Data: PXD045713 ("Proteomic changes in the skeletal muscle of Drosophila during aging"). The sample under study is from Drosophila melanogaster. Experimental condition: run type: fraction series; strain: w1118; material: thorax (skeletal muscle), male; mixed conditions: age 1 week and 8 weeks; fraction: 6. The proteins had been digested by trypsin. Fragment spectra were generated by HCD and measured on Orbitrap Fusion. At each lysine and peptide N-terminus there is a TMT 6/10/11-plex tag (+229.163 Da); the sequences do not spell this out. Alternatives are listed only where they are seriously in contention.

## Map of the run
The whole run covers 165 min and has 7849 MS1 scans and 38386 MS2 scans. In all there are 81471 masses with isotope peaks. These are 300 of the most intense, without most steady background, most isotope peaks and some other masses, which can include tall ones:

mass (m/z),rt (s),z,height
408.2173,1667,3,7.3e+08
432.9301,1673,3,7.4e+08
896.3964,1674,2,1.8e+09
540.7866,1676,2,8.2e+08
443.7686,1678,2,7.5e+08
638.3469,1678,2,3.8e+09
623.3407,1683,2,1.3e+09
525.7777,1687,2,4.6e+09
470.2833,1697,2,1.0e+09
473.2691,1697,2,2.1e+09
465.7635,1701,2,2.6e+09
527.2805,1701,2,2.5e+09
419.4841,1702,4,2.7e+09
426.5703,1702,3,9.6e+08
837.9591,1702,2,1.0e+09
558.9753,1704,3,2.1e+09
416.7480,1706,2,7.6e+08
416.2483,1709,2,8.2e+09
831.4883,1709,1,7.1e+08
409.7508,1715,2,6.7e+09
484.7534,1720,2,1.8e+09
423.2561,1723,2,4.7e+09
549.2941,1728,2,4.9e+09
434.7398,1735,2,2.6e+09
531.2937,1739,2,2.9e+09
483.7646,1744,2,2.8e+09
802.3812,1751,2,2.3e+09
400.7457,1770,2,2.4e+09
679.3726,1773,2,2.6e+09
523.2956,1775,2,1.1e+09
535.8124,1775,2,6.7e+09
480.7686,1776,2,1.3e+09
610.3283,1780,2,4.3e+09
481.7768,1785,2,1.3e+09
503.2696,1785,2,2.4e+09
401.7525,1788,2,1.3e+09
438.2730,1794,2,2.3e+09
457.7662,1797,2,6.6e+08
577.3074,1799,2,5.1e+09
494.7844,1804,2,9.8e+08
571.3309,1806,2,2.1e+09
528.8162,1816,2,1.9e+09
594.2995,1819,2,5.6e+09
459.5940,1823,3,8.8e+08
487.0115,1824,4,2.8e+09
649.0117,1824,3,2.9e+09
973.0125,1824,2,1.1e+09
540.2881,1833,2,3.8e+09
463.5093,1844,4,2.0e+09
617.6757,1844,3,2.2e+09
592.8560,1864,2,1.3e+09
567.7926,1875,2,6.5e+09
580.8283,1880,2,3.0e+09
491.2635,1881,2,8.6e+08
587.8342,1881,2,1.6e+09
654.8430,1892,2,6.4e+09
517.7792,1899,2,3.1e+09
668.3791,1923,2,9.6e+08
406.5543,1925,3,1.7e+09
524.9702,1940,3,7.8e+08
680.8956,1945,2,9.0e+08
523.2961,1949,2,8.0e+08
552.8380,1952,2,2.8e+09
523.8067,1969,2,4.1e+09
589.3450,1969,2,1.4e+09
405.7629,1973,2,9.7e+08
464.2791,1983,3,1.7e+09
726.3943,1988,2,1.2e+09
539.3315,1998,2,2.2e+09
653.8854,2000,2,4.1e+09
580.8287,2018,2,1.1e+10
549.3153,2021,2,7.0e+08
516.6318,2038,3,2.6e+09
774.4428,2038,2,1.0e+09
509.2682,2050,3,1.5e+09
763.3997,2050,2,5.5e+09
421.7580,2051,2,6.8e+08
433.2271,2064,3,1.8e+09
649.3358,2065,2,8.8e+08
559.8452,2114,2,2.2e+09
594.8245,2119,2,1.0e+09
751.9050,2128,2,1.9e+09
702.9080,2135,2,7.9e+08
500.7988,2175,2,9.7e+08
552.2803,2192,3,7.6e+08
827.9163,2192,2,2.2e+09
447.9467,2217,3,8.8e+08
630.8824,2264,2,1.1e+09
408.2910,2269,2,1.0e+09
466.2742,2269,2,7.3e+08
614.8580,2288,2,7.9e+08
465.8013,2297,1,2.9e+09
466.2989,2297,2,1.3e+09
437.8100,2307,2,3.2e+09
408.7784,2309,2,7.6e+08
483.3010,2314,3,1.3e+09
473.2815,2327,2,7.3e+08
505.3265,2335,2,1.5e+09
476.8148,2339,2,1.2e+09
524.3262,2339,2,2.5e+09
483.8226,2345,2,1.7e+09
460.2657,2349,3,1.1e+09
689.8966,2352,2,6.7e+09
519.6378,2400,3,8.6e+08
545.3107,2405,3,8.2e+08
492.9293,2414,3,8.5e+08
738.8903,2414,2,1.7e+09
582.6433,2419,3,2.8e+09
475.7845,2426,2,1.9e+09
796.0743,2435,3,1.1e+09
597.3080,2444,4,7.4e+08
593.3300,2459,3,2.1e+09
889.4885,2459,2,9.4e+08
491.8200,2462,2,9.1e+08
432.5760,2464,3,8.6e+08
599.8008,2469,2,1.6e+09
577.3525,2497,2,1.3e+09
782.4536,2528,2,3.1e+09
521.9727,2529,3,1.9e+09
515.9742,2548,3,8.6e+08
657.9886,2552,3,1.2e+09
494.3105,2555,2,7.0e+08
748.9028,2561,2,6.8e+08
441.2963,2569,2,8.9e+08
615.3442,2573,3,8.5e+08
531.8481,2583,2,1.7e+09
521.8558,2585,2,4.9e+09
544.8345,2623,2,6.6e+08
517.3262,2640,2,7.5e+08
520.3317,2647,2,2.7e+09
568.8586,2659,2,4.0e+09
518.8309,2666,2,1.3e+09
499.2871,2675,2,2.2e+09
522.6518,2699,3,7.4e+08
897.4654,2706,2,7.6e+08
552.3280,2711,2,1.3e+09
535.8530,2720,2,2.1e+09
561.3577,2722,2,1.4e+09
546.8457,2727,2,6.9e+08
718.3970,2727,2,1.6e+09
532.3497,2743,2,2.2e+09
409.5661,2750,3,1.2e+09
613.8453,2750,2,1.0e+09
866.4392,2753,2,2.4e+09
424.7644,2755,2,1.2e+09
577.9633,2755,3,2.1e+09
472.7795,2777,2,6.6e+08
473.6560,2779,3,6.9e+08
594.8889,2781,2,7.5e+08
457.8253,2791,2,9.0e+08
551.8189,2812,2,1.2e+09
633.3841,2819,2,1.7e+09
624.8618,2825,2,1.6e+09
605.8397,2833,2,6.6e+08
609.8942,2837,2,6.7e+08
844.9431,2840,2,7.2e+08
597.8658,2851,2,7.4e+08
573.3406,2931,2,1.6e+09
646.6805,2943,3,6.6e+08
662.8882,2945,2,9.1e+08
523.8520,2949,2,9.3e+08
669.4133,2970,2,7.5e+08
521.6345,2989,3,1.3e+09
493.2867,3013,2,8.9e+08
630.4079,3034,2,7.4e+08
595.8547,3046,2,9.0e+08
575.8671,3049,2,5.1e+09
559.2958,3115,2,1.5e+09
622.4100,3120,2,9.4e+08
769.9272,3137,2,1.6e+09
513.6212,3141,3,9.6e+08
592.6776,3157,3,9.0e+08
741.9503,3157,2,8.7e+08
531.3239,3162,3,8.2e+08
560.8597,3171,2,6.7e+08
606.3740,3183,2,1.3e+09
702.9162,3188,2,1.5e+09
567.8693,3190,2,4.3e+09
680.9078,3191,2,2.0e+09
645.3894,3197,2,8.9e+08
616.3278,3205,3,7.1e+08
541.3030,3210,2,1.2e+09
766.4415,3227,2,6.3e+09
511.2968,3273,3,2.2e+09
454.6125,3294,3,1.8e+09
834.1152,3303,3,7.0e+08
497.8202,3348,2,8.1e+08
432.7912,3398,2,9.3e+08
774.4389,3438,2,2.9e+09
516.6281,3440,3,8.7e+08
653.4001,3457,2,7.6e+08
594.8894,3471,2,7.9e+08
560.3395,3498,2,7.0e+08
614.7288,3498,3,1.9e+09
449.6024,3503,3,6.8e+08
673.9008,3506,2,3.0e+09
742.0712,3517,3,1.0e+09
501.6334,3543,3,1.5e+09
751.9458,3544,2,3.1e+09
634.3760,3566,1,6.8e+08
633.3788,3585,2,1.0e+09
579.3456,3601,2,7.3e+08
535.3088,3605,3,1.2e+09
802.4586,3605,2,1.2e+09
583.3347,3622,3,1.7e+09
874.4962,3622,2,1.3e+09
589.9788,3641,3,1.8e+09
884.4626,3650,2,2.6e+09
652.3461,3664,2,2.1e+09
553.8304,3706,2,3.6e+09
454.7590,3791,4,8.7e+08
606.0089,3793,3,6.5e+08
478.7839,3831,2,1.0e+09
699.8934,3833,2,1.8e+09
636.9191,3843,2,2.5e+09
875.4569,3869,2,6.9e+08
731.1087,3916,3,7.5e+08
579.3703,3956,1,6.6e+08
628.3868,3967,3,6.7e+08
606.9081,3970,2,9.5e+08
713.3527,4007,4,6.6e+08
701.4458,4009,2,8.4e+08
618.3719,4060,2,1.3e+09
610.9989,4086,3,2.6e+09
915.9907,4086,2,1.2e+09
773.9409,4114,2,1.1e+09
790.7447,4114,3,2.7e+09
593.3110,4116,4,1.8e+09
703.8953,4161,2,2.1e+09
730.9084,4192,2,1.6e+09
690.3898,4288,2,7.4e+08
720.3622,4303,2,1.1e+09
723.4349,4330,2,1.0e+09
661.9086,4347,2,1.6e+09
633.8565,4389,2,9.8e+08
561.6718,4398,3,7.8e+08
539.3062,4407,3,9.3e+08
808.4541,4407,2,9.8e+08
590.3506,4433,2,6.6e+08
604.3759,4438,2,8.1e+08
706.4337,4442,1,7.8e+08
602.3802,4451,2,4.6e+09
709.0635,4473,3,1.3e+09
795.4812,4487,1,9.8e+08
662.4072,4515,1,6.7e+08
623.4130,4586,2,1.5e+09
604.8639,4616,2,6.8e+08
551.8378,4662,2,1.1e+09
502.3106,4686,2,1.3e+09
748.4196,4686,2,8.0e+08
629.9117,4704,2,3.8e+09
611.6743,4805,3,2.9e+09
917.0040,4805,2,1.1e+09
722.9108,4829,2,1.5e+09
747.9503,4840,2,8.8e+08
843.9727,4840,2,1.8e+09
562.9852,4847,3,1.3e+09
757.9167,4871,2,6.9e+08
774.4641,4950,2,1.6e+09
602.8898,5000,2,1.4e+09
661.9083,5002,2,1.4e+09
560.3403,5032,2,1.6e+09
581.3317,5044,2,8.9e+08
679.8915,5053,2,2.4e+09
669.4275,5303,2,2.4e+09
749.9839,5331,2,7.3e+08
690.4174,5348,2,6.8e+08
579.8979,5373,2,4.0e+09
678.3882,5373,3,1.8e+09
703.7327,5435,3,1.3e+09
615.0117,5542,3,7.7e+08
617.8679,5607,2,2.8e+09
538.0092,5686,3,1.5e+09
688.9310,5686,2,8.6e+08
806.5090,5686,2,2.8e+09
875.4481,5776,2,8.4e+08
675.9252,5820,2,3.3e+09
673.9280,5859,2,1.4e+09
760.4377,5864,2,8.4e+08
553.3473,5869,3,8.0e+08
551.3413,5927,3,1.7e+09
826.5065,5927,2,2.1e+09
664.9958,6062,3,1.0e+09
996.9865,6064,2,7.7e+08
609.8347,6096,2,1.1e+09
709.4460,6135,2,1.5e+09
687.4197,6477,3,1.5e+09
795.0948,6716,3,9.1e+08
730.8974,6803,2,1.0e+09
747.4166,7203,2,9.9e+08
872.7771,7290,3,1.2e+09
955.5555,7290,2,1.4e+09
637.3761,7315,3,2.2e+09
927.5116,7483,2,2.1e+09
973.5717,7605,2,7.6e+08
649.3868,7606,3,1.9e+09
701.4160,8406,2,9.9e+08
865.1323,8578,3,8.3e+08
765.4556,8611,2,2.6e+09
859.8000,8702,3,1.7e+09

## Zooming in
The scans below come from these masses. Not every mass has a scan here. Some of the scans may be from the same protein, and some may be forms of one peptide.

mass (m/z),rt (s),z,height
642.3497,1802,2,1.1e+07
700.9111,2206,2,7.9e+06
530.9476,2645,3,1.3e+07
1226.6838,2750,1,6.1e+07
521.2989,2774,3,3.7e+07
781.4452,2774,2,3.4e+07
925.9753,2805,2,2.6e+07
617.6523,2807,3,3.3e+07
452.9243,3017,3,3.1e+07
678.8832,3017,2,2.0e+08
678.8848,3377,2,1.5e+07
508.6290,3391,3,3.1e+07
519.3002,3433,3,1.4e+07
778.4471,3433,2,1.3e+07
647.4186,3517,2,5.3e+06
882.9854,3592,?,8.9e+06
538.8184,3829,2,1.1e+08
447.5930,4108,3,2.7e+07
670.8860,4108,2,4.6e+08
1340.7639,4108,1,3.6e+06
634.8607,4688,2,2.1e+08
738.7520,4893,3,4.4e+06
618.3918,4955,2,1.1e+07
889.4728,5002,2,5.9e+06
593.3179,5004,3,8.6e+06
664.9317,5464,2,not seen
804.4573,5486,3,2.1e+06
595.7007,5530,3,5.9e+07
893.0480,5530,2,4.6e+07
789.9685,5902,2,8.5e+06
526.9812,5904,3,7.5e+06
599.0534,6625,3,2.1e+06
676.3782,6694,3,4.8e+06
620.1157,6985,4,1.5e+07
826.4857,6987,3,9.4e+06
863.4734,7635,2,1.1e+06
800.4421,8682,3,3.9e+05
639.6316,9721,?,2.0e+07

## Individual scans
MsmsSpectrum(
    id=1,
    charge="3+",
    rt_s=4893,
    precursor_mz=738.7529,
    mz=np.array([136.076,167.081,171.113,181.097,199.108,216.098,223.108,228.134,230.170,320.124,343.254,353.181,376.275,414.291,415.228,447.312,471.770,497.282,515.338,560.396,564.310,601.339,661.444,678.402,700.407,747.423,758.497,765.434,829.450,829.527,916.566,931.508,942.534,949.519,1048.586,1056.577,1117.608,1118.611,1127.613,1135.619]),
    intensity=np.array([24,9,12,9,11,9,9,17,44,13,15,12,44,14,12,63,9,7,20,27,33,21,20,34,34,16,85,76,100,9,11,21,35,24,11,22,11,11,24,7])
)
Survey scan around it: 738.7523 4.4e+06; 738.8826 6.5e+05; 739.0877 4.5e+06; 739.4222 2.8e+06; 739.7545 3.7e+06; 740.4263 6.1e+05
Likeliest peptide: IATYSPSVSYSAPTIAK - 99%
From: Cuticular protein 76Bd, isoform C (Cpr76Bd, M9PFX4)
What each peak is:
758.497  y5
765.434  b5
447.312  y2
376.275  y1
230.170  tag ion
678.402  b4
560.396  y3
136.076  Y immonium
949.519  b7
931.508  b7-18
515.338  b3
661.444  y4
747.423  b5-18
343.254  b1
414.291  b2
171.113  int. PT-28
199.108  int. PT
1048.586  b8
916.566  y7
1118.611  b9-18 13C
1117.608  b9-18
829.527  y6
181.097  int. PT-18
1135.619  b9

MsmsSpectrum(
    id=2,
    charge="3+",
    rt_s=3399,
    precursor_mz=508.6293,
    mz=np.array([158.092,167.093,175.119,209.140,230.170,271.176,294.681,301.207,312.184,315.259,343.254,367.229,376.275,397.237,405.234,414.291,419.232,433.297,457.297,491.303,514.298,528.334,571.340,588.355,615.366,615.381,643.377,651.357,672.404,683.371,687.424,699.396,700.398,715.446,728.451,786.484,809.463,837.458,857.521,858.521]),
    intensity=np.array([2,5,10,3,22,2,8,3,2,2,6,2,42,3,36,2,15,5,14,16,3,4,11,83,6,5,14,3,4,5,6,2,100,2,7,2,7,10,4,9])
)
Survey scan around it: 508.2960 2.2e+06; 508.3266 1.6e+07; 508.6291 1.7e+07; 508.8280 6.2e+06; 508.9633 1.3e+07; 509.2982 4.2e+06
Likeliest peptide: LNWGHVPDK - 99%
From: Terribly reduced optic lobes, isoform BD (trol, A0ACD4DAU3)
What each peak is:
700.398  b4
588.355  y3
376.275  y1
230.170  tag ion
491.303  y2
419.232  b5(2+)
457.297  b2
643.377  b3
837.458  b5
294.681  y3(2+)
809.463  a5
687.424  y4
343.254  b1
683.371  b4-17
615.381  a3
672.404  a4
315.259  a1

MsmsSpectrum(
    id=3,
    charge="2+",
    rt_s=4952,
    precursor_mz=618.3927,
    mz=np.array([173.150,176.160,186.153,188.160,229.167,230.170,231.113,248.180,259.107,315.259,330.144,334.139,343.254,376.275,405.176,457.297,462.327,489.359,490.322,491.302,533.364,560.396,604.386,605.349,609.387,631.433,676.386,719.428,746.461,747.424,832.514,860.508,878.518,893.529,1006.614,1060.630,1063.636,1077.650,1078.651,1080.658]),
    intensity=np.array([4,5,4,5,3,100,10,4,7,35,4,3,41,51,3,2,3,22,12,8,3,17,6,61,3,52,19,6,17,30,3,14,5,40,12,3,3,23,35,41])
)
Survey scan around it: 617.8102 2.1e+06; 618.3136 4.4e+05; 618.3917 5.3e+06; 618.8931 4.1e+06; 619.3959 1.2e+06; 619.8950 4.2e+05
Likeliest peptide: IFDAALK - 99%
From: Acyl-coenzyme A oxidase (Acox57D-p, Q7K0I0)
What each peak is:
230.170  tag ion
605.349  b3
631.433  y4
376.275  y1
343.254  b1
893.529  y6
315.259  a1
747.424  b5
489.359  y2
676.386  b4
560.396  y3
746.461  y5
860.508  b6
490.322  b2
719.428  a5
462.327  a2
609.387  parent-18(2+)
334.139  int. FDA
832.514  a6
405.176  int. FDAA

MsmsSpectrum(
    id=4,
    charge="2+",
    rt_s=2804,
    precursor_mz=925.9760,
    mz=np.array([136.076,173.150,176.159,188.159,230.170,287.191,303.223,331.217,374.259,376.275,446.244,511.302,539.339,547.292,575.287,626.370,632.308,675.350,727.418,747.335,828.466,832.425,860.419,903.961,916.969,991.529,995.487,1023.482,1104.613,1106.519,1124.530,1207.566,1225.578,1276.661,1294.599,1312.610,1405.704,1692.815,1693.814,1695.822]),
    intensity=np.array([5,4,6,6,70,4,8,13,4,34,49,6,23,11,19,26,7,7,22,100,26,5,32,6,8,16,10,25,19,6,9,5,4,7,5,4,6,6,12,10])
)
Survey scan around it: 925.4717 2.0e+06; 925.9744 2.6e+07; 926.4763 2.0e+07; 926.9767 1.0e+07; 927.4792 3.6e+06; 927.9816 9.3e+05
Likeliest peptide: TDEGDLYTTSYK - 99%
From: Terribly reduced optic lobes, isoform BD (trol, A0ACD4DAU3)
What each peak is:
747.335  b5
230.170  tag ion
446.244  b2
376.275  y1
860.419  b6
828.466  y5
626.370  y3
1023.482  b7
539.339  y2
727.418  y4
1104.613  y7
575.287  b3
991.529  y6
331.217  b1
547.292  a3
995.487  a7
1124.530  b8
916.969  parent-18(2+)
303.223  a1
632.308  b4
1276.661  y9
1405.704  y10
1106.519  b8-18
1294.599  b10-18
832.425  a6
1207.566  b9-18
136.076  Y immonium
1225.578  b9
1312.610  b10

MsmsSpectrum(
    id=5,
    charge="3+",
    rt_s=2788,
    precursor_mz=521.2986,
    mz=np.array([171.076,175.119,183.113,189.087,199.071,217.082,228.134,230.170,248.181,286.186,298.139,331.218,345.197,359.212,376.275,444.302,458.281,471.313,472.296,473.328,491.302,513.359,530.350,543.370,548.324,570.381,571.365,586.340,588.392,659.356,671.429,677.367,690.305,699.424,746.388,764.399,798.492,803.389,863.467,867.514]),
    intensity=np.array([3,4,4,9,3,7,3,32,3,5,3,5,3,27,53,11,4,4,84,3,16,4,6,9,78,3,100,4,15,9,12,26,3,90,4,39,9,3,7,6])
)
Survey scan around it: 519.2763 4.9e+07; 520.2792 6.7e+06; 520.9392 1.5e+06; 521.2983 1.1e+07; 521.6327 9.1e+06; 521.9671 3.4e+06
Likeliest peptide: EIVQVSEGDK - 99%
From: Uncharacterized protein, isoform B (CT19744, A0A0B4K6I6)
What each peak is:
571.365  b3
699.424  b4
472.296  b2
548.324  y3
376.275  y1
764.399  y5
230.170  tag ion
359.212  b1
677.367  y4
491.302  y2
671.429  a4
444.302  a2
659.356  y4-18
189.087  int. SE-28
543.370  a3
798.492  b5
863.467  y6
217.082  int. SE
867.514  b6-18
331.218  a1
746.388  y5-18
199.071  int. SE-18
228.134  int. VQ

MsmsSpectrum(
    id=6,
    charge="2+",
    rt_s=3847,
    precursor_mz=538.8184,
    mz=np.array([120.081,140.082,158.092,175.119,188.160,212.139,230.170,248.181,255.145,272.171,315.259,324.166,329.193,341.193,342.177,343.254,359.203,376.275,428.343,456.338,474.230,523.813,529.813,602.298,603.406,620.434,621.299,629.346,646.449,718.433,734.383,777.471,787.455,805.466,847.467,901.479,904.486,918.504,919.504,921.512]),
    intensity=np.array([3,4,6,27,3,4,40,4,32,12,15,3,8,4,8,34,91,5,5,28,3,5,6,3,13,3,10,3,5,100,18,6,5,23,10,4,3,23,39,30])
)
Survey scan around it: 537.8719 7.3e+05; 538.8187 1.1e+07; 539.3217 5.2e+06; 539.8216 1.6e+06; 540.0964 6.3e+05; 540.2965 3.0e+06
Likeliest peptide: LIFDSPR - 99%
From: Terribly reduced optic lobes, isoform BD (trol, A0ACD4DAU3)
What each peak is:
718.433  b4
359.203  y3
230.170  tag ion
343.254  b1
255.145  y2-17
456.338  b2
175.119  y1
805.466  b5
734.383  y6
315.259  a1
603.406  b3
272.171  y2
621.299  y5
342.177  y3-17
777.471  a5
158.092  y1-17
529.813  parent-18(2+)
428.343  a2
787.455  b5-18
341.193  y3-18
474.230  y4
120.081  F immonium

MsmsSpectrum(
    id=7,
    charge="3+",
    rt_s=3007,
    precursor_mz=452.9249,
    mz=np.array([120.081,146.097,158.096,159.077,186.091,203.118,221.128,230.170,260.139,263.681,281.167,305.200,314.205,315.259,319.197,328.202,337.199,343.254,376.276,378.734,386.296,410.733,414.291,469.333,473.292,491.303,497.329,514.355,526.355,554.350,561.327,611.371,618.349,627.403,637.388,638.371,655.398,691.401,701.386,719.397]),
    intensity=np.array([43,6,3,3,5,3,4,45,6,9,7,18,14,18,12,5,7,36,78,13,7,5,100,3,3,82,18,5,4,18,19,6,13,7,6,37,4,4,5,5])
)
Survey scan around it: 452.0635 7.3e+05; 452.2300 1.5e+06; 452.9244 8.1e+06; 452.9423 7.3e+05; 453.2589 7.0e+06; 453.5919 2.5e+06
Likeliest peptide: IAM[Oxidation]GTFDK - 99%
From: Medium-chain specific acyl-CoA dehydrogenase, mitochondrial (Mcad, Q9VSA3)
What each peak is:
414.291  b2
491.303  y2
376.276  y1
230.170  tag ion
120.081  F immonium
638.371  y3
343.254  b1
561.327  b3
315.259  a1
554.350  b4-64
497.329  b3-64
618.349  b4
386.296  a2
701.386  b5-18
719.397  b5
655.398  b5-64
691.401  a5
473.292  y2-18
159.077  int. GT

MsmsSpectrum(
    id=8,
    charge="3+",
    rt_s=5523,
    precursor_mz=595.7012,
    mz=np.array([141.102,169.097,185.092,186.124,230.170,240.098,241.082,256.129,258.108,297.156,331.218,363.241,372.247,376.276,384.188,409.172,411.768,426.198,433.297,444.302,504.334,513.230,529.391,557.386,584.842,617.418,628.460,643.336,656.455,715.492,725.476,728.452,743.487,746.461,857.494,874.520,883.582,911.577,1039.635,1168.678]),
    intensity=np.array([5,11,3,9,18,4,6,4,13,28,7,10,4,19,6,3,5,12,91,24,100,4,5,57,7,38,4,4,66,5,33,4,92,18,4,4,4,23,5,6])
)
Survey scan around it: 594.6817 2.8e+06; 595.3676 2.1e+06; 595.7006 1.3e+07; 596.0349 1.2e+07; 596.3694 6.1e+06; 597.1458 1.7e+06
Likeliest peptide: TLLVSPAQELAGK - 99%
From: Adipocyte plasma membrane-associated protein Hemomucin (Hmu, Q9VB46)
What each peak is:
504.334  y3
743.487  b5
433.297  y2
656.455  b4
557.386  b3
617.418  y4
725.476  b5-18
297.156  int. PAQ
444.302  b2
911.577  b7
376.276  y1
230.170  tag ion
746.461  y5
258.108  int. QE
426.198  int. PAQE
169.097  int. PA
331.218  b1
384.188  int. SPAQ
1168.678  b9
141.102  int. PA-28
529.391  a3
1039.635  b8
715.492  a5
857.494  y6-17
628.460  a4
874.520  y6
883.582  a7
240.098  int. QE-18
728.452  y5-18
256.129  int. SPA
185.092  int. SP

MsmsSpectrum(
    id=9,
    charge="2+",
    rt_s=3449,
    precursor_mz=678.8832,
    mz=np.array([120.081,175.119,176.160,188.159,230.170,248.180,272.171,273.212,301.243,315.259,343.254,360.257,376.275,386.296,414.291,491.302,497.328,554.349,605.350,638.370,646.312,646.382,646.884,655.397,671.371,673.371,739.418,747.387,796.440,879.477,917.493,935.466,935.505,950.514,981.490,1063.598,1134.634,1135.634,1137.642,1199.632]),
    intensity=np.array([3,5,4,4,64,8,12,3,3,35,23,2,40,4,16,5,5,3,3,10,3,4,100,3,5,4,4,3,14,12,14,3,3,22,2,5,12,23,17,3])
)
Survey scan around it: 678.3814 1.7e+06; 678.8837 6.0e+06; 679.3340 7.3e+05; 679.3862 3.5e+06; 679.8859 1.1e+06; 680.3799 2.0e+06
The same neutral mass as scan 7, in a different charge state, but 7 min later. Recurring here: scan 7's b1, b2, y1, y2 and y3.
Likeliest peptide: IAM[Oxidation]GTFDK - 99%
From: Medium-chain specific acyl-CoA dehydrogenase, mitochondrial (Mcad, Q9VSA3)
What each peak is:
646.884  parent-64(2+)
230.170  tag ion
376.275  y1
315.259  a1
343.254  b1
950.514  y7-64
414.291  b2
917.493  b7-64
796.440  y5
879.477  y6-64
638.370  y3
491.302  y2
497.328  b3-64
739.418  y4
386.296  a2
655.397  b5-64
120.081  F immonium
554.349  b4-64
981.490  b7

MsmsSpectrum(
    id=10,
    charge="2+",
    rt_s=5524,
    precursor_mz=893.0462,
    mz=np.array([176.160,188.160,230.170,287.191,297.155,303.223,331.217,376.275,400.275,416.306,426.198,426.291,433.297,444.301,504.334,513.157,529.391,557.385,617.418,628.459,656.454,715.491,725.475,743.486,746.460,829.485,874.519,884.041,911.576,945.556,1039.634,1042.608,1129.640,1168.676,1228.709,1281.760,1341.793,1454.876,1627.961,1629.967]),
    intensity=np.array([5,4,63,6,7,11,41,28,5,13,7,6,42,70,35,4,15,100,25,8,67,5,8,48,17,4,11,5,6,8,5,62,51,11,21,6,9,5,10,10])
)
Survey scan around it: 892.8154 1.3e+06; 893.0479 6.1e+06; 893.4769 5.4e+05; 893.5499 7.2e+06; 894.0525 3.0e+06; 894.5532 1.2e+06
The same neutral mass as scan 8, at another charge and at about the same time. Shared peaks include that scan's b8, b9, y1, y2, y3, y4, y5 and y6.
Likeliest peptide: TLLVSPAQELAGK - 99%
From: Adipocyte plasma membrane-associated protein Hemomucin (Hmu, Q9VB46)
What each peak is:
557.385  b3
444.301  b2
656.454  b4
230.170  tag ion
1042.608  y8
1129.640  y9
743.486  b5
433.297  y2
331.217  b1
504.334  y3
376.275  y1
617.418  y4
1228.709  y10
746.460  y5
529.391  a3
416.306  a2
303.223  a1
1168.676  b9
874.519  y6
1341.793  y11
945.556  y7
628.459  a4
725.475  b5-18
426.198  int. PAQE
297.155  int. PAQ
911.576  b7
1281.760  b10
426.291  b2-18
715.491  a5
1454.876  y12
1039.634  b8
884.041  parent-18(2+)

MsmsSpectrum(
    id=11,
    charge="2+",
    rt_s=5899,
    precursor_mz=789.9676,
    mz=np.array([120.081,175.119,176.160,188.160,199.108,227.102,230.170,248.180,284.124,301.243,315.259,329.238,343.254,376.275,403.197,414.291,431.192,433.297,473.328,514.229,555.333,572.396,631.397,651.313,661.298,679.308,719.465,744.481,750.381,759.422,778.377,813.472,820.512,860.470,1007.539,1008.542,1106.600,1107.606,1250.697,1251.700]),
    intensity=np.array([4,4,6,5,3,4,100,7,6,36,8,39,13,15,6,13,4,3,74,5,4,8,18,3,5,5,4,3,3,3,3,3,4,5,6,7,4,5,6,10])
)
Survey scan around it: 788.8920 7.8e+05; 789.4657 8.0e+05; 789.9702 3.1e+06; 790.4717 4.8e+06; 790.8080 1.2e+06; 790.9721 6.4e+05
Likeliest peptide: VPEGFTFVPK - 99%
From: tRNA-dihydrouridine(47) synthase [NAD(P)(+)] (Dus3, Q8MRT5)
What each peak is:
230.170  tag ion
473.328  y2
329.238  b1
301.243  a1
376.275  y1
1251.700  y9 13C
572.396  y3
1008.542  b7 13C
1250.697  y9
1007.539  b7
284.124  int. PEG
1107.606  b8 13C
679.308  int. PEGFTF
860.470  b6
227.102  int. PE
120.081  F immonium
1106.600  b8
431.192  int. PEGF
719.465  y4
555.333  b3
820.512  y5
759.422  b5
199.108  int. PE-28

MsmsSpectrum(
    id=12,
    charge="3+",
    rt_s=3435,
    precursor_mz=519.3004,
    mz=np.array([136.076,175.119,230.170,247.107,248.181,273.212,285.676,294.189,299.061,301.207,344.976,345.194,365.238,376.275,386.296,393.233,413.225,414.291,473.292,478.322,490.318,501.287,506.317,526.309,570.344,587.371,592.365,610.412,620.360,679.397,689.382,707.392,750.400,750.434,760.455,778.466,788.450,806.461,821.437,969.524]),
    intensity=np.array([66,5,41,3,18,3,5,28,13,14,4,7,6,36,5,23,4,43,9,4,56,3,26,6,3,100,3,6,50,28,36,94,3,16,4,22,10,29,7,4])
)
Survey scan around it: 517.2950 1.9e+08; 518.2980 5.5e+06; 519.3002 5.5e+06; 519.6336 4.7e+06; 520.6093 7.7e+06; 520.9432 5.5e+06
Likeliest peptide: YLNSVYPNK - 99%
From: Adipocyte plasma membrane-associated protein Hemomucin (Hmu, Q9VB46)
What each peak is:
587.371  y3
707.392  b4
136.076  Y immonium
490.318  y2
620.360  b3
230.170  tag ion
376.275  y1
689.382  b4-18
806.461  b5
294.189  y3(2+)
679.397  a4
506.317  b2
393.233  b1
778.466  a5
750.434  y4
788.450  b5-18
473.292  y2-17
365.238  a1
285.676  y3-17(2+)
478.322  a2
969.524  b6
592.365  a3
570.344  y3-17

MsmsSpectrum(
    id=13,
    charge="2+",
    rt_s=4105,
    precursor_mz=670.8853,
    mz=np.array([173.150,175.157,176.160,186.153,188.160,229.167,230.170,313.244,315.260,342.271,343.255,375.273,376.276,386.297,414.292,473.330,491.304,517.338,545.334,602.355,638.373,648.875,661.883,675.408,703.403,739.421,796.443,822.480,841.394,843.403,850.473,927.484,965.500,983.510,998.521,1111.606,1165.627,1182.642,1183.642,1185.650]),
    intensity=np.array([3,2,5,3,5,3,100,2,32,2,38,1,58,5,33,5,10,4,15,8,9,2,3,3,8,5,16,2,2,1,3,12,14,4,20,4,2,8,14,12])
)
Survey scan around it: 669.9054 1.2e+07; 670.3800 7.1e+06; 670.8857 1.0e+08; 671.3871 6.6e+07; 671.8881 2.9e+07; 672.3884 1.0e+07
Against scan 9, the neutral mass is about 16.00 Da lighter. Recurring here: scan 9's b1, b2, y1, y2, y3, y4 and y5. Moved by the same mass: scan 9's b7 to 965.500.
Likeliest peptide: IAMGTFDK - 99%
From: Medium-chain specific acyl-CoA dehydrogenase, mitochondrial (Mcad, Q9VSA3)
What each peak is:
230.170  tag ion
376.276  y1
343.255  b1
414.292  b2
315.260  a1
998.521  y7
796.443  y5
545.334  b3
965.500  b7
927.484  y6
491.304  y2
638.373  y3
602.355  b4
703.403  b5
739.421  y4
386.297  a2
517.338  a3
675.408  a5
661.883  parent-18(2+)
850.473  b6
822.480  a6

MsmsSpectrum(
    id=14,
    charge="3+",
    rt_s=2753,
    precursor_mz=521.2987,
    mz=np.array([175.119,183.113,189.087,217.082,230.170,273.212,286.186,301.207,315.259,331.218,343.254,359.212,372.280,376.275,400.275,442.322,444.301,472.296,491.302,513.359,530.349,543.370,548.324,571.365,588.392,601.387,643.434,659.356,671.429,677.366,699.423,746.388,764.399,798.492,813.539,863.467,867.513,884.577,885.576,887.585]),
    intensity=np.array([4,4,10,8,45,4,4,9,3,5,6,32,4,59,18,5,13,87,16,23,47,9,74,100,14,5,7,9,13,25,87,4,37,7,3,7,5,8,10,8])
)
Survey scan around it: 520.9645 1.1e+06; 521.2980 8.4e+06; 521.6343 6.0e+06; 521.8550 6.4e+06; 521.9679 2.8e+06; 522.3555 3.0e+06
The same precursor as scan 5. Shared peaks include scan 5's b4, b5, y1, y2, y3, y4, y5 and y6.
Likeliest peptide: EIVQVSEGDK - 99%
From: Uncharacterized protein, isoform B (CT19744, A0A0B4K6I6)
What each peak is:
571.365  b3
472.296  b2
699.423  b4
548.324  y3
376.275  y1
230.170  tag ion
764.399  y5
359.212  b1
677.366  y4
491.302  y2
671.429  a4
444.301  a2
189.087  int. SE-28
543.370  a3
659.356  y4-18
217.082  int. SE
798.492  b5
863.467  y6
867.513  b6-18
331.218  a1
746.388  y5-18

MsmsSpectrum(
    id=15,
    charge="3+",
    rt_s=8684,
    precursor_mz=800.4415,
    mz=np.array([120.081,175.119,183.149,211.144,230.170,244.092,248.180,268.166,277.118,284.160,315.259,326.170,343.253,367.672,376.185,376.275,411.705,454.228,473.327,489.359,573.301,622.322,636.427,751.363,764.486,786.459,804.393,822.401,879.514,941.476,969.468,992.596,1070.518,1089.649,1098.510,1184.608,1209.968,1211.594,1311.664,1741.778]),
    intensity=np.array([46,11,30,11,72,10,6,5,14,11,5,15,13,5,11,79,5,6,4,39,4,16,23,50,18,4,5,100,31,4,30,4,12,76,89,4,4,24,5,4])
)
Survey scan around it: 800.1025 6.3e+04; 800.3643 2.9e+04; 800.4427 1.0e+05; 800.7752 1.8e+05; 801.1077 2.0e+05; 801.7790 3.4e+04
Likeliest peptide: MFNEAFELVPIDQFLK - 99%
From: GH20621p (Jhbp13, Q9VK12)
What each peak is:
822.401  b5
1098.510  b7
376.275  y1
1089.649  y7
230.170  tag ion
751.363  b4
120.081  F immonium
489.359  y2
879.514  y5
183.149  int. PI-28
969.468  b6
1211.594  b8
636.427  y3
764.486  y4
622.322  b3
326.170  int. PID
277.118  int. FE
1070.518  a7
211.144  int. PI
244.092  int. NE
454.228  int. PIDQ
804.393  b5-18
992.596  y6
941.476  a6

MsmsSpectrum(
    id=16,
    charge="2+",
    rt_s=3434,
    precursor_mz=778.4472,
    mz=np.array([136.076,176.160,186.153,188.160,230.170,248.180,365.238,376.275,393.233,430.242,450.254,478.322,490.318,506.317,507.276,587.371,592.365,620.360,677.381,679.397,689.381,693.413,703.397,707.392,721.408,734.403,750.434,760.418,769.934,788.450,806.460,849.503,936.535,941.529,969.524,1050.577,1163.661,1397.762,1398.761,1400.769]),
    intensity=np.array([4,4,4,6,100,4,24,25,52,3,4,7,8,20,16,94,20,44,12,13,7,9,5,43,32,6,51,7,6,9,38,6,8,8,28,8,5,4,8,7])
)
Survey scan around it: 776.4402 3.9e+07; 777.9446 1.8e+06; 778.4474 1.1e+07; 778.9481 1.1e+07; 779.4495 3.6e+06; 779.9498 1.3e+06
Same neutral mass as scan 12, at another charge and at about the same time. The peaks in common include scan 12's b3, b4, b5, b6, y1, y2, y3 and y4.
Likeliest peptide: YLNSVYPNK - 99%
From: Adipocyte plasma membrane-associated protein Hemomucin (Hmu, Q9VB46)
What each peak is:
230.170  tag ion
587.371  y3
393.233  b1
750.434  y4
620.360  b3
707.392  b4
806.460  b5
969.524  b6
376.275  y1
365.238  a1
592.365  a3
506.317  b2
679.397  a4
788.450  b5-18
1050.577  y7
941.529  a6
936.535  y6
490.318  y2
478.322  a2
689.381  b4-18
769.934  parent-17(2+)
849.503  y5
1163.661  y8
136.076  Y immonium

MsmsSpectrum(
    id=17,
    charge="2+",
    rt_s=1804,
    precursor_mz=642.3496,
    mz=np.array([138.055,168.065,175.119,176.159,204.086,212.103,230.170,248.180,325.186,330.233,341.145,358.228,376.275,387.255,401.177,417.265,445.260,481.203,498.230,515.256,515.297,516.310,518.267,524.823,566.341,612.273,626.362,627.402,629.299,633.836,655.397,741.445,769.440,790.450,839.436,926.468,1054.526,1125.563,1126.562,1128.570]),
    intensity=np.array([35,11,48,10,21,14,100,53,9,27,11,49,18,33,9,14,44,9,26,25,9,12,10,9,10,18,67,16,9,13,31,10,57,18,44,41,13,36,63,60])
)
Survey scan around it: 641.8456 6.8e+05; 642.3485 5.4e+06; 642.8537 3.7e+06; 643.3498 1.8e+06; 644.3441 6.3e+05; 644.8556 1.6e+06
Likeliest peptide: QSPINPNER - 99%
From: Acyl-coenzyme A oxidase (Acox57D-p, Q7K0I0)
What each peak is:
230.170  tag ion
769.440  b5
358.228  b1
175.119  y1
839.436  y7
445.260  b2
926.468  y8
655.397  b4
330.233  a1
498.230  y4-17
515.256  y4
612.273  y5-17
627.402  a4
417.265  a2
212.103  int. NP
633.836  parent-17(2+)
341.145  int. PNE
741.445  a5
401.177  y3-17
325.186  int. PIN
629.299  y5

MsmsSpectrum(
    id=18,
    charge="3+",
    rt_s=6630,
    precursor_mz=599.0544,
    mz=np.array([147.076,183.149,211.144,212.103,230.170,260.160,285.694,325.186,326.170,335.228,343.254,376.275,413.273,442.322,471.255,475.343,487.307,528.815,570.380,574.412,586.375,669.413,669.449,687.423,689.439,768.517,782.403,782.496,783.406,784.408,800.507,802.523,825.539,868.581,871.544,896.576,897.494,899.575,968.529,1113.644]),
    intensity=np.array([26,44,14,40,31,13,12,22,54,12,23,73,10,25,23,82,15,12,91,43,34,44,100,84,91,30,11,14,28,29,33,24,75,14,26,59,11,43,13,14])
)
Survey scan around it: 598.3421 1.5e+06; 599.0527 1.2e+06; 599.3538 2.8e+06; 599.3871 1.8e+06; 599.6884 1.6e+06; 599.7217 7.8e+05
Likeliest peptide: IVQVVGAPIDVVK - 99%
From: Acyltransferase (Dgat2, Q7K1C2)
What each peak is:
669.449  b4
689.439  y4
570.380  b3
475.343  y2
825.539  b6
376.275  y1
896.576  b7
326.170  int. PID
183.149  int. PI-28
899.575  y6
574.412  y3
230.170  tag ion
768.517  b5
442.322  b2
802.523  y5
343.254  b1
325.186  int. VGAP
211.144  int. PI
868.581  a7

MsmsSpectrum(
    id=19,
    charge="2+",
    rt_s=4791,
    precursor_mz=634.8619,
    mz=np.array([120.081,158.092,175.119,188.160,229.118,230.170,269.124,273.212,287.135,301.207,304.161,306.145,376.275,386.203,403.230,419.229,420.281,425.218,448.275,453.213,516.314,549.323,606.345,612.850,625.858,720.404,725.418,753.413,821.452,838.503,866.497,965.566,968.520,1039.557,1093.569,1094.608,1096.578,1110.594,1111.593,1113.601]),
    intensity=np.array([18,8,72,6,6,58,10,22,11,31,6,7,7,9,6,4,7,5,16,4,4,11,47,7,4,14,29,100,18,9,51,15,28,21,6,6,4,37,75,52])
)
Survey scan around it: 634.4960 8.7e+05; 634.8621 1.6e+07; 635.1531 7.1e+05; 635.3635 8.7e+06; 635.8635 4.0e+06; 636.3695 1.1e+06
Likeliest peptide: AFTGFIVER - 99%
From: Medium-chain specific acyl-CoA dehydrogenase, mitochondrial (Mcad, Q9VSA3)
What each peak is:
753.413  b5
175.119  y1
230.170  tag ion
866.497  b6
606.345  b4
301.207  b1
725.418  a5
968.520  y8
273.212  a1
821.452  y7
120.081  F immonium
448.275  b2
965.566  b7
720.404  y6
287.135  y2-17
549.323  b3
838.503  a6
386.203  y3-17
158.092  y1-17
420.281  a2
306.145  int. FTG
304.161  y2
403.230  y3
1094.608  b8
229.118  int. VE
516.314  y4
625.858  parent-18(2+)
453.213  int. FTGF
419.229  int. TGFI

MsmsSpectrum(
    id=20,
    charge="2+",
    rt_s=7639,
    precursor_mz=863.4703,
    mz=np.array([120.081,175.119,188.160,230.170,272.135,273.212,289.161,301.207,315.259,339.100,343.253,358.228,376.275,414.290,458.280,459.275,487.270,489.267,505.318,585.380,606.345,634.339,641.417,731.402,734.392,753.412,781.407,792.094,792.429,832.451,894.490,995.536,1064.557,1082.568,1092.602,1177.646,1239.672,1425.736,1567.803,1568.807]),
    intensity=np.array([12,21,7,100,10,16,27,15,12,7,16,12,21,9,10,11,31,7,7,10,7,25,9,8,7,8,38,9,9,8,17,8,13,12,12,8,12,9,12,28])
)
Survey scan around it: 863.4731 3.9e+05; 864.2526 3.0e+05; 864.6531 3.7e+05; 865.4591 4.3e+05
Likeliest peptide: AGEFFITSILENR - 99%
From: Lipoyl synthase, mitochondrial (Las, Q7JQW6)
What each peak is:
230.170  tag ion
781.407  b5
487.270  b3
289.161  y2
634.339  b4
175.119  y1
894.490  b6
273.212  a1
301.207  b1
1064.557  b8-18
1239.672  y10
120.081  F immonium
358.228  b2
1092.602  y9
1082.568  b8
459.275  a3
272.135  y2-17
1425.736  y12
832.451  y7
1177.646  b9-18
995.536  b7
731.402  y6
753.412  a5
606.345  a4

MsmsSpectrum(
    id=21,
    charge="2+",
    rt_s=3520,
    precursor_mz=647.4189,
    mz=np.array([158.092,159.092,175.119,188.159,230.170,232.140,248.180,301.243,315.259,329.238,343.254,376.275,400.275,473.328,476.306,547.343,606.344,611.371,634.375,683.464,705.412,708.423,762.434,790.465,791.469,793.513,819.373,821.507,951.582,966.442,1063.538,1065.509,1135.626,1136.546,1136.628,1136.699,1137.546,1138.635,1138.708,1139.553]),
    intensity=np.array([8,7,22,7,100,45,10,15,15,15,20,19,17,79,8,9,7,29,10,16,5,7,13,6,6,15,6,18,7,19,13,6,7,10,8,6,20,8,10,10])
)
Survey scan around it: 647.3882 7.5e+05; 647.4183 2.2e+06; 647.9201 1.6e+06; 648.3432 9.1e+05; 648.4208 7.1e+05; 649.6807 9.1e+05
Likeliest peptide: LGPNPIPK - 99%
From: Terribly reduced optic lobes, isoform BD (trol, A0ACD4DAU3)
What each peak is:
230.170  tag ion
473.328  y2
611.371  b4
343.254  b1
376.275  y1
821.507  b6
400.275  b2
683.464  y4
315.259  a1
793.513  a6
951.582  y7
708.423  b5

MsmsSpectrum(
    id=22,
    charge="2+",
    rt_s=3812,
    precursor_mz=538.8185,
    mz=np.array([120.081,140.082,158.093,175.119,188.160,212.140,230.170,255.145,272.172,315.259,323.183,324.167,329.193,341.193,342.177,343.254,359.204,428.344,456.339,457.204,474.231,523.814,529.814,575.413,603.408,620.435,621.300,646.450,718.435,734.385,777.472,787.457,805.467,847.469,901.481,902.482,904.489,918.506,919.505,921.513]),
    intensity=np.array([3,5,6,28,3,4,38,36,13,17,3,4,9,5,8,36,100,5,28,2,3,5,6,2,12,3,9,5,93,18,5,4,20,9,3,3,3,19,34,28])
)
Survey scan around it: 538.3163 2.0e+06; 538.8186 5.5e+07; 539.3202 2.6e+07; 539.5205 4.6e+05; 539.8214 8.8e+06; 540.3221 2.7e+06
The same precursor as scan 6. Recurring here: scan 6's b4, b5, y1, y2, y3, y4, y5 and y6.
Likeliest peptide: LIFDSPR - 99%
From: Terribly reduced optic lobes, isoform BD (trol, A0ACD4DAU3)
What each peak is:
359.204  y3
718.435  b4
230.170  tag ion
343.254  b1
255.145  y2-17
175.119  y1
456.339  b2
805.467  b5
734.385  y6
315.259  a1
272.172  y2
603.408  b3
621.300  y5
342.177  y3-17
158.093  y1-17
529.814  parent-18(2+)
777.472  a5
428.344  a2
341.193  y3-18
787.457  b5-18
474.231  y4
120.081  F immonium
575.413  a3
457.204  y4-17

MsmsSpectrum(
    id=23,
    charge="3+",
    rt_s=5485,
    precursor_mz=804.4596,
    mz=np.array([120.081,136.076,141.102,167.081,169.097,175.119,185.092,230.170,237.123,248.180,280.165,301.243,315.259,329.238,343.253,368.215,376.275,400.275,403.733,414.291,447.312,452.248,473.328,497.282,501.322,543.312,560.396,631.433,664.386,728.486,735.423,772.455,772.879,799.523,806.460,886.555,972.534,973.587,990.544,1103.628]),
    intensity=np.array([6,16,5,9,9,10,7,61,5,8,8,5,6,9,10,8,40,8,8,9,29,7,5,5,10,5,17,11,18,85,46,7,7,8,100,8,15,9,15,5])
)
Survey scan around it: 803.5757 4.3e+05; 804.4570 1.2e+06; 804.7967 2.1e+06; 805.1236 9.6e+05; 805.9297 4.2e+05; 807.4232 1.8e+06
Likeliest peptide: VATYAAPSIATYSSAPALAK - 99%
From: Cuticular protein 76Bd, isoform C (Cpr76Bd, M9PFX4)
What each peak is:
806.460  b6
728.486  y5
230.170  tag ion
735.423  b5
376.275  y1
447.312  y2
664.386  b4
560.396  y3
136.076  Y immonium
990.544  b8
972.534  b8-18
631.433  y4
501.322  b3
167.081  int. PS-18
169.097  int. AP
329.238  b1
973.587  y8
799.523  y6
886.555  y7
400.275  b2
185.092  int. PS
301.243  a1
473.328  a3
1103.628  b9
141.102  int. AP-28

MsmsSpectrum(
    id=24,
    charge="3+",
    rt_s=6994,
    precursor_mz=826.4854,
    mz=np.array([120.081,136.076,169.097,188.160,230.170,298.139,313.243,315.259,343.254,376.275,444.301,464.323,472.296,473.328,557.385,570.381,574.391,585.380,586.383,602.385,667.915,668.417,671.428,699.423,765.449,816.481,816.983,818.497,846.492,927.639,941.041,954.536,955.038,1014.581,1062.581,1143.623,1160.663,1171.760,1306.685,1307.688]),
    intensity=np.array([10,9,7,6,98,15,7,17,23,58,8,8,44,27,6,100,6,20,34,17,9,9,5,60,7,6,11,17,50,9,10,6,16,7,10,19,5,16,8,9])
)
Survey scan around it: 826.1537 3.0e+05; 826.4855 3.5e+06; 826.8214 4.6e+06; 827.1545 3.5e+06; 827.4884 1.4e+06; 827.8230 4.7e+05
Likeliest peptide: IEINFPAEYPFKPPK - 99%
From: Ubiquitin-conjugating enzyme E2-18 kDa (Ubc10, Q7K738)
What each peak is:
570.381  y3
230.170  tag ion
699.423  b4
376.275  y1
846.492  b5
472.296  b2
586.383  y6(2+)
473.328  y2
343.254  b1
585.380  b3
1143.623  b8
315.259  a1
602.385  int. PFK
818.497  a5
1171.760  y6
298.139  int. PAE
816.983  y10(2+) 13C
120.081  F immonium
668.417  y7(2+) 13C
927.639  y4
136.076  Y immonium
667.915  y7(2+)
1307.688  b9 13C
464.323  y4(2+)
1306.685  b9
444.301  a2
1014.581  b7
765.449  int. YPFK
169.097  int. PA
816.481  y10(2+)
557.385  a3
954.536  b12(2+)
671.428  a4

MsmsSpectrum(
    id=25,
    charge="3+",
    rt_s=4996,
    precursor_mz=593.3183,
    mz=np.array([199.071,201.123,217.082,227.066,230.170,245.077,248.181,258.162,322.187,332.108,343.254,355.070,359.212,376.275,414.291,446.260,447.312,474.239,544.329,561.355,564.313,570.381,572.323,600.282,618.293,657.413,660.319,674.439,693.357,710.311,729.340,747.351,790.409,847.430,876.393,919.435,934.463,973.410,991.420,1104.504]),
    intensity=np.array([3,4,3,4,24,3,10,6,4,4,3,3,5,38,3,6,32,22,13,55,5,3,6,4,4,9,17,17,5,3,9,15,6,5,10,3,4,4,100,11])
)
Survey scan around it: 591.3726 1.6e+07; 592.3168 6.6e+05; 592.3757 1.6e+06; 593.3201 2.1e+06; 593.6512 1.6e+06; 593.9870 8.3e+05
Likeliest peptide: EDWSEDILNAK - 99%
From: S-methyl-5'-thioadenosine phosphorylase (Mtap, Q9V813)
What each peak is:
991.420  b6
561.355  y3
376.275  y1
447.312  y2
230.170  tag ion
474.239  b2
674.439  y4
660.319  b3
747.351  b4
544.329  y3-17
1104.504  b7
876.393  b5
729.340  b4-18
657.413  y4-17
359.212  b1
227.066  int. ED-18
332.108  int. SED
973.410  b6-18
199.071  int. SE-18
245.077  int. ED
217.082  int. SE

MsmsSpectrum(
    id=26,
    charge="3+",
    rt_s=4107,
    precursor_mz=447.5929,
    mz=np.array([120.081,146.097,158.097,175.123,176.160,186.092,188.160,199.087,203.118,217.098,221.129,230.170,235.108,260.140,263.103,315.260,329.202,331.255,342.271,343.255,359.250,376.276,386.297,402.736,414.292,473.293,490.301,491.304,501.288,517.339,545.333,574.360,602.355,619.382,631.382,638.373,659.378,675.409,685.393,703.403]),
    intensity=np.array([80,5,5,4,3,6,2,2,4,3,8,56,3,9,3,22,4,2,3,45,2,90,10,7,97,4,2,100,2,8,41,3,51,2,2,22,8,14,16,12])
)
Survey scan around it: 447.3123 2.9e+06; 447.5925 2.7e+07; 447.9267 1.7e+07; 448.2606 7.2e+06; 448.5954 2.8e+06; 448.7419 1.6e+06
The same neutral mass as scan 13, at another charge and at about the same time. The peaks in common include scan 13's b1, b2, b3, b4, b5, y1, y2 and y3.
Likeliest peptide: IAMGTFDK - 99%
From: Medium-chain specific acyl-CoA dehydrogenase, mitochondrial (Mcad, Q9VSA3)
What each peak is:
491.304  y2
414.292  b2
376.276  y1
120.081  F immonium
230.170  tag ion
602.355  b4
343.255  b1
545.333  b3
315.260  a1
638.373  y3
685.393  b5-18
675.409  a5
703.403  b5
386.297  a2
517.339  a3
473.293  y2-18
235.108  int. FD-28
574.360  a4
263.103  int. FD
359.250  y1-17

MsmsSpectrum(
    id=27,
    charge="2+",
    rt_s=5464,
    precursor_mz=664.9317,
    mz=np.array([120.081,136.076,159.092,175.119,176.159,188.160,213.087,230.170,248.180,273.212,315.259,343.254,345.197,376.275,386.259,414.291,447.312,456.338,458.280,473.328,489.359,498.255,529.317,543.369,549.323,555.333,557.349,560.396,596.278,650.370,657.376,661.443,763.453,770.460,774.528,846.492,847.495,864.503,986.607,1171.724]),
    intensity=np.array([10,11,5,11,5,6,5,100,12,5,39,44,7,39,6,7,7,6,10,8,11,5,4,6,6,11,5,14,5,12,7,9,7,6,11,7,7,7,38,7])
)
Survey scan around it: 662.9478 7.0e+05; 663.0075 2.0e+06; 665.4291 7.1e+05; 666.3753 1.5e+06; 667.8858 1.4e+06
Likeliest peptide: IPDITAIK - 99%
From: IP13529p (anon-21Cb, Q9VPM7)
What each peak is:
230.170  tag ion
343.254  b1
315.259  a1
376.275  y1
986.607  y7
560.396  y3
555.333  b3
774.528  y5
489.359  y2
661.443  y4
543.369  y3-17
213.087  int. PD
498.255  int. PDITA

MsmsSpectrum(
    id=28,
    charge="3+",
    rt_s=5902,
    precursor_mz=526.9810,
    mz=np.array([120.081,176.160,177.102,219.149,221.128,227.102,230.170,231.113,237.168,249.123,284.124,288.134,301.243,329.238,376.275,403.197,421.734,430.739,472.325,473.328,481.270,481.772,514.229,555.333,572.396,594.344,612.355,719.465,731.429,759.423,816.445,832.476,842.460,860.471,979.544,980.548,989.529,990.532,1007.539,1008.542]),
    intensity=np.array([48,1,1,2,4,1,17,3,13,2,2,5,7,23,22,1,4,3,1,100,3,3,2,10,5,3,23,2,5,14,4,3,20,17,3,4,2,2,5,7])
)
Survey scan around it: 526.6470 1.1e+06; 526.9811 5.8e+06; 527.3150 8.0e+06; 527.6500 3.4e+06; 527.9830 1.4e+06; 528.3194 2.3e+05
Same neutral mass as scan 11, in a different charge state and at about the same time. Recurring here: scan 11's b3, b5, b6, b7, y1, y2, y3 and y4.
Likeliest peptide: VPEGFTFVPK - 99%
From: tRNA-dihydrouridine(47) synthase [NAD(P)(+)] (Dus3, Q8MRT5)
What each peak is:
473.328  y2
120.081  F immonium
329.238  b1
612.355  b4
376.275  y1
842.460  b6-18
230.170  tag ion
860.471  b6
759.423  b5
237.168  y2(2+)
555.333  b3
301.243  a1
1007.539  b7
731.429  a5
572.396  y3
221.128  int. FT-28
980.548  a7 13C
231.113  int. FT-18
832.476  a6
979.544  a7
594.344  b4-18
249.123  int. FT
719.465  y4
284.124  int. PEG
989.529  b7-18
227.102  int. PE

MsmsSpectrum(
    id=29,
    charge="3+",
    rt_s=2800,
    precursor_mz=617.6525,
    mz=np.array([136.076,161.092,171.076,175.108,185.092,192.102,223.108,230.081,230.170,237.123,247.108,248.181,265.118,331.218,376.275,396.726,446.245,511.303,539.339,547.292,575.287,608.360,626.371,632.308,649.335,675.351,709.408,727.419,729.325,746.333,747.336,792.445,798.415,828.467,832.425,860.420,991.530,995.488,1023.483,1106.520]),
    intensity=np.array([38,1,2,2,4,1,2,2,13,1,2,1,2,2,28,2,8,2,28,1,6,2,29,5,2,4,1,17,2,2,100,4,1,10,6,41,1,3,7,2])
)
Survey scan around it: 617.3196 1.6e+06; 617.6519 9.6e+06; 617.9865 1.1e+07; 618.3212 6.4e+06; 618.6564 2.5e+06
The same neutral mass as scan 4, at another charge and at about the same time. The peaks in common include scan 4's b6, b7, y1, y2, y3, y4, y5 and y6.
Likeliest peptide: TDEGDLYTTSYK - 99%
From: Terribly reduced optic lobes, isoform BD (trol, A0ACD4DAU3)
What each peak is:
747.336  b5
860.420  b6
136.076  Y immonium
626.371  y3
539.339  y2
376.275  y1
727.419  y4
230.170  tag ion
828.467  y5
446.245  b2
1023.483  b7
575.287  b3
832.425  a6
632.308  b4
995.488  a7
1106.520  b8-18
247.108  int. YT-18
331.218  b1
265.118  int. YT
729.325  b5-18
608.360  y3-18
709.408  y4-18
991.530  y6
237.123  int. YT-28
547.292  a3

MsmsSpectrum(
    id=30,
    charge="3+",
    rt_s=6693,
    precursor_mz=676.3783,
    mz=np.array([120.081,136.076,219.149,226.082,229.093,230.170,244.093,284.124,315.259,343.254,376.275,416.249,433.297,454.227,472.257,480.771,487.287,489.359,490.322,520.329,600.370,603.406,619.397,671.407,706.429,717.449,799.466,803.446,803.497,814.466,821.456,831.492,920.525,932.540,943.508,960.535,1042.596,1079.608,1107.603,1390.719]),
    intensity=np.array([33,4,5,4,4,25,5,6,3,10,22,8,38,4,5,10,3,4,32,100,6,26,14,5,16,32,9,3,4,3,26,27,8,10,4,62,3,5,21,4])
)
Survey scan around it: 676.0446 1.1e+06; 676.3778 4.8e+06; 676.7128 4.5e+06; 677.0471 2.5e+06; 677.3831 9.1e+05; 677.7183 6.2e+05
Likeliest peptide: LFINNEFVDSVSGK - 99%
From: Uncharacterized protein, isoform B (CT19744, A0A0B4K6I6)
What each peak is:
520.329  y3
960.535  b6
433.297  y2
120.081  F immonium
490.322  b2
717.449  b4
831.492  b5
821.456  y6
603.406  b3
230.170  tag ion
376.275  y1
1107.603  b7
706.429  y5
619.397  y4
343.254  b1
932.540  a6
920.525  y7
1079.608  a7
244.093  int. NE
1390.719  b10-18
943.508  b6-17
229.093  int. NN
226.082  int. NE-18
803.497  a5
803.446  y6-18
315.259  a1
814.466  b5-17

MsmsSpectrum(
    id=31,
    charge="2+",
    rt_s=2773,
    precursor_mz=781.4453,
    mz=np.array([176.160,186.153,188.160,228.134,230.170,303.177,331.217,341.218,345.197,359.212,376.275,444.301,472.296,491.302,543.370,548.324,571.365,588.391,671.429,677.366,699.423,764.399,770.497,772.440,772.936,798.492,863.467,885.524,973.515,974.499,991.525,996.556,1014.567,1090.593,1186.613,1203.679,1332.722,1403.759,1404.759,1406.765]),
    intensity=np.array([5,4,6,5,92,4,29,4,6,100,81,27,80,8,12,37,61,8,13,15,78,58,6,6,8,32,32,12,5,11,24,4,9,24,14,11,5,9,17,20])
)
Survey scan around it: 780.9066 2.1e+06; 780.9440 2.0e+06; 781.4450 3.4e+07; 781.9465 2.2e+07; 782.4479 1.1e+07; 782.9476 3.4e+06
Same neutral mass as scan 14, in a different charge state and at about the same time. The peaks in common include that scan's b4, b5, y1, y2, y3, y4, y5 and y6.
Likeliest peptide: EIVQVSEGDK - 99%
From: Uncharacterized protein, isoform B (CT19744, A0A0B4K6I6)
What each peak is:
359.212  b1
230.170  tag ion
376.275  y1
472.296  b2
699.423  b4
571.365  b3
764.399  y5
548.324  y3
863.467  y6
798.492  b5
331.217  a1
444.301  a2
991.525  y7
1090.593  y8
677.366  y4
1186.613  b9
671.429  a4
885.524  b6
543.370  a3
974.499  y7-17
1203.679  y9
1014.567  b7
772.936  parent-17(2+)
491.302  y2
772.440  parent-18(2+)
770.497  a5
973.515  y7-18
228.134  int. VQ
996.556  b7-18
341.218  int. IVQ

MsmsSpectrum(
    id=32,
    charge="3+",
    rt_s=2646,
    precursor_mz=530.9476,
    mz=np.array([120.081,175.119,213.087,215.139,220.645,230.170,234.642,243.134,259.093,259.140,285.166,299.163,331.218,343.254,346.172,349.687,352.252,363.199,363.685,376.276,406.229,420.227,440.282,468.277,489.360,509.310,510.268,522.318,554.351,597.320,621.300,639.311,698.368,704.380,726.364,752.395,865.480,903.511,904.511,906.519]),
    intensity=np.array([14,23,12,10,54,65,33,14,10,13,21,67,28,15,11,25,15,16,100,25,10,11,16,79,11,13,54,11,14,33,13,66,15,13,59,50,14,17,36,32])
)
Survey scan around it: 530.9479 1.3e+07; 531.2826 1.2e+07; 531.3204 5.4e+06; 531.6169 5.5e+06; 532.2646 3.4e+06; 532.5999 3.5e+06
Likeliest peptide: THEEIIEFSTR - 99%
From: Acyl-coenzyme A oxidase (Acox57D-p, Q7K0I0)
What each peak is:
363.685  b4(2+)
468.277  b2
299.163  b3(2+)
639.311  y5
230.170  tag ion
726.364  b4
510.268  y4
752.395  y6
234.642  b2(2+)
597.320  b3
331.218  b1
175.119  y1
363.199  y3
440.282  a2
698.368  a4
243.134  int. EI
865.480  y7
120.081  F immonium
621.300  y5-18
259.140  y2-17
346.172  y3-17
420.227  b5(2+)
215.139  int. EI-28
259.093  int. EE

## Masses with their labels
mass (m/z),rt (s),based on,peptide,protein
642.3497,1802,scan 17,QSPINPNER,Acox57D-p
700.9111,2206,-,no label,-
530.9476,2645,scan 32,THEEIIEFSTR,Acox57D-p
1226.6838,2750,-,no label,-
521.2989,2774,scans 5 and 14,EIVQVSEGDK,"Uncharacterized protein, isoform B (A0A0B4K6I6)"
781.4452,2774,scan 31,EIVQVSEGDK,"Uncharacterized protein, isoform B (A0A0B4K6I6)"
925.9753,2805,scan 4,TDEGDLYTTSYK,trol
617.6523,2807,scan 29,TDEGDLYTTSYK,trol
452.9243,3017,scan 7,IAM[Oxidation]GTFDK,Mcad
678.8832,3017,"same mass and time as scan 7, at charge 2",IAM[Oxidation]GTFDK,Mcad
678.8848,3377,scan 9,IAM[Oxidation]GTFDK,Mcad
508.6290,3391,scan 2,LNWGHVPDK,trol
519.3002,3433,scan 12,YLNSVYPNK,Hmu
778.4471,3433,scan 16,YLNSVYPNK,Hmu
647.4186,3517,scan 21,LGPNPIPK,trol
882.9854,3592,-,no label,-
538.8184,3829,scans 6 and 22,LIFDSPR,trol
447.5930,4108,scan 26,IAMGTFDK,Mcad
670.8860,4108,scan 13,IAMGTFDK,Mcad
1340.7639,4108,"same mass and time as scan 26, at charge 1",IAMGTFDK,Mcad
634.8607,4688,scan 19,AFTGFIVER,Mcad
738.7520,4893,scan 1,IATYSPSVSYSAPTIAK,Cpr76Bd
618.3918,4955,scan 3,IFDAALK,Acox57D-p
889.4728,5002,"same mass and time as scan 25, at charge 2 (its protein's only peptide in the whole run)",EDWSEDILNAK,Mtap (rests on one peptide)
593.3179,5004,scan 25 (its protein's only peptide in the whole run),EDWSEDILNAK,Mtap (rests on one peptide)
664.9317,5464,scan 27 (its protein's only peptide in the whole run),IPDITAIK,anon-21Cb (rests on one peptide)
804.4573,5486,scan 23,VATYAAPSIATYSSAPALAK,Cpr76Bd
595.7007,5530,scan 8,TLLVSPAQELAGK,Hmu
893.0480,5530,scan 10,TLLVSPAQELAGK,Hmu
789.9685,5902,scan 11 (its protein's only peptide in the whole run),VPEGFTFVPK,Dus3 (rests on one peptide)
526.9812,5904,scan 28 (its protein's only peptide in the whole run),VPEGFTFVPK,Dus3 (rests on one peptide)
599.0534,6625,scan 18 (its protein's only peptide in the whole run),IVQVVGAPIDVVK,Dgat2 (rests on one peptide)
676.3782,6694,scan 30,LFINNEFVDSVSGK,"Uncharacterized protein, isoform B (A0A0B4K6I6)"
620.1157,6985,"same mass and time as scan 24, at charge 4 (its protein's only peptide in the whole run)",IEINFPAEYPFKPPK,Ubc10 (rests on one peptide)
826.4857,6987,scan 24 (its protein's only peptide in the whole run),IEINFPAEYPFKPPK,Ubc10 (rests on one peptide)
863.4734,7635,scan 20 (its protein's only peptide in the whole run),AGEFFITSILENR,Las (rests on one peptide)
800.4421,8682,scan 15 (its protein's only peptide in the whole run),MFNEAFELVPIDQFLK,Jhbp13 (rests on one peptide)
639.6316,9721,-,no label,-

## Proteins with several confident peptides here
- Scans 1 and 23: 2 peptides of Cuticular protein 76Bd, isoform C (Cpr76Bd, M9PFX4). These scans cover residues 252-268 and 594-613 of its 1231 residues.
- Scans 2, 4, 6, 21, 22 and 29: 4 peptides of Terribly reduced optic lobes, isoform BD (trol, A0ACD4DAU3). These scans cover residues 1124-1131, 1595-1603, 2842-2848 and 3679-3690 of its 4489 residues.
- Scans 3, 17 and 32: 3 peptides of Acyl-coenzyme A oxidase (Acox57D-p, Q7K0I0). These scans cover residues 67-77, 329-337 and 647-653 of its 677 residues.
- Scans 5, 14, 30 and 31: 2 peptides of Uncharacterized protein, isoform B (CT19744, A0A0B4K6I6). These scans cover residues 36-49 and 61-70 of its 508 residues.
- Scans 7, 9, 13, 19 and 26: 2 peptides of Medium-chain specific acyl-CoA dehydrogenase, mitochondrial (Mcad, Q9VSA3). These scans cover residues 214-222 and 268-275 of its 419 residues.
- Scans 8, 10, 12 and 16: 2 peptides of Adipocyte plasma membrane-associated protein Hemomucin (Hmu, Q9VB46). These scans cover residues 151-163 and 327-335 of its 579 residues.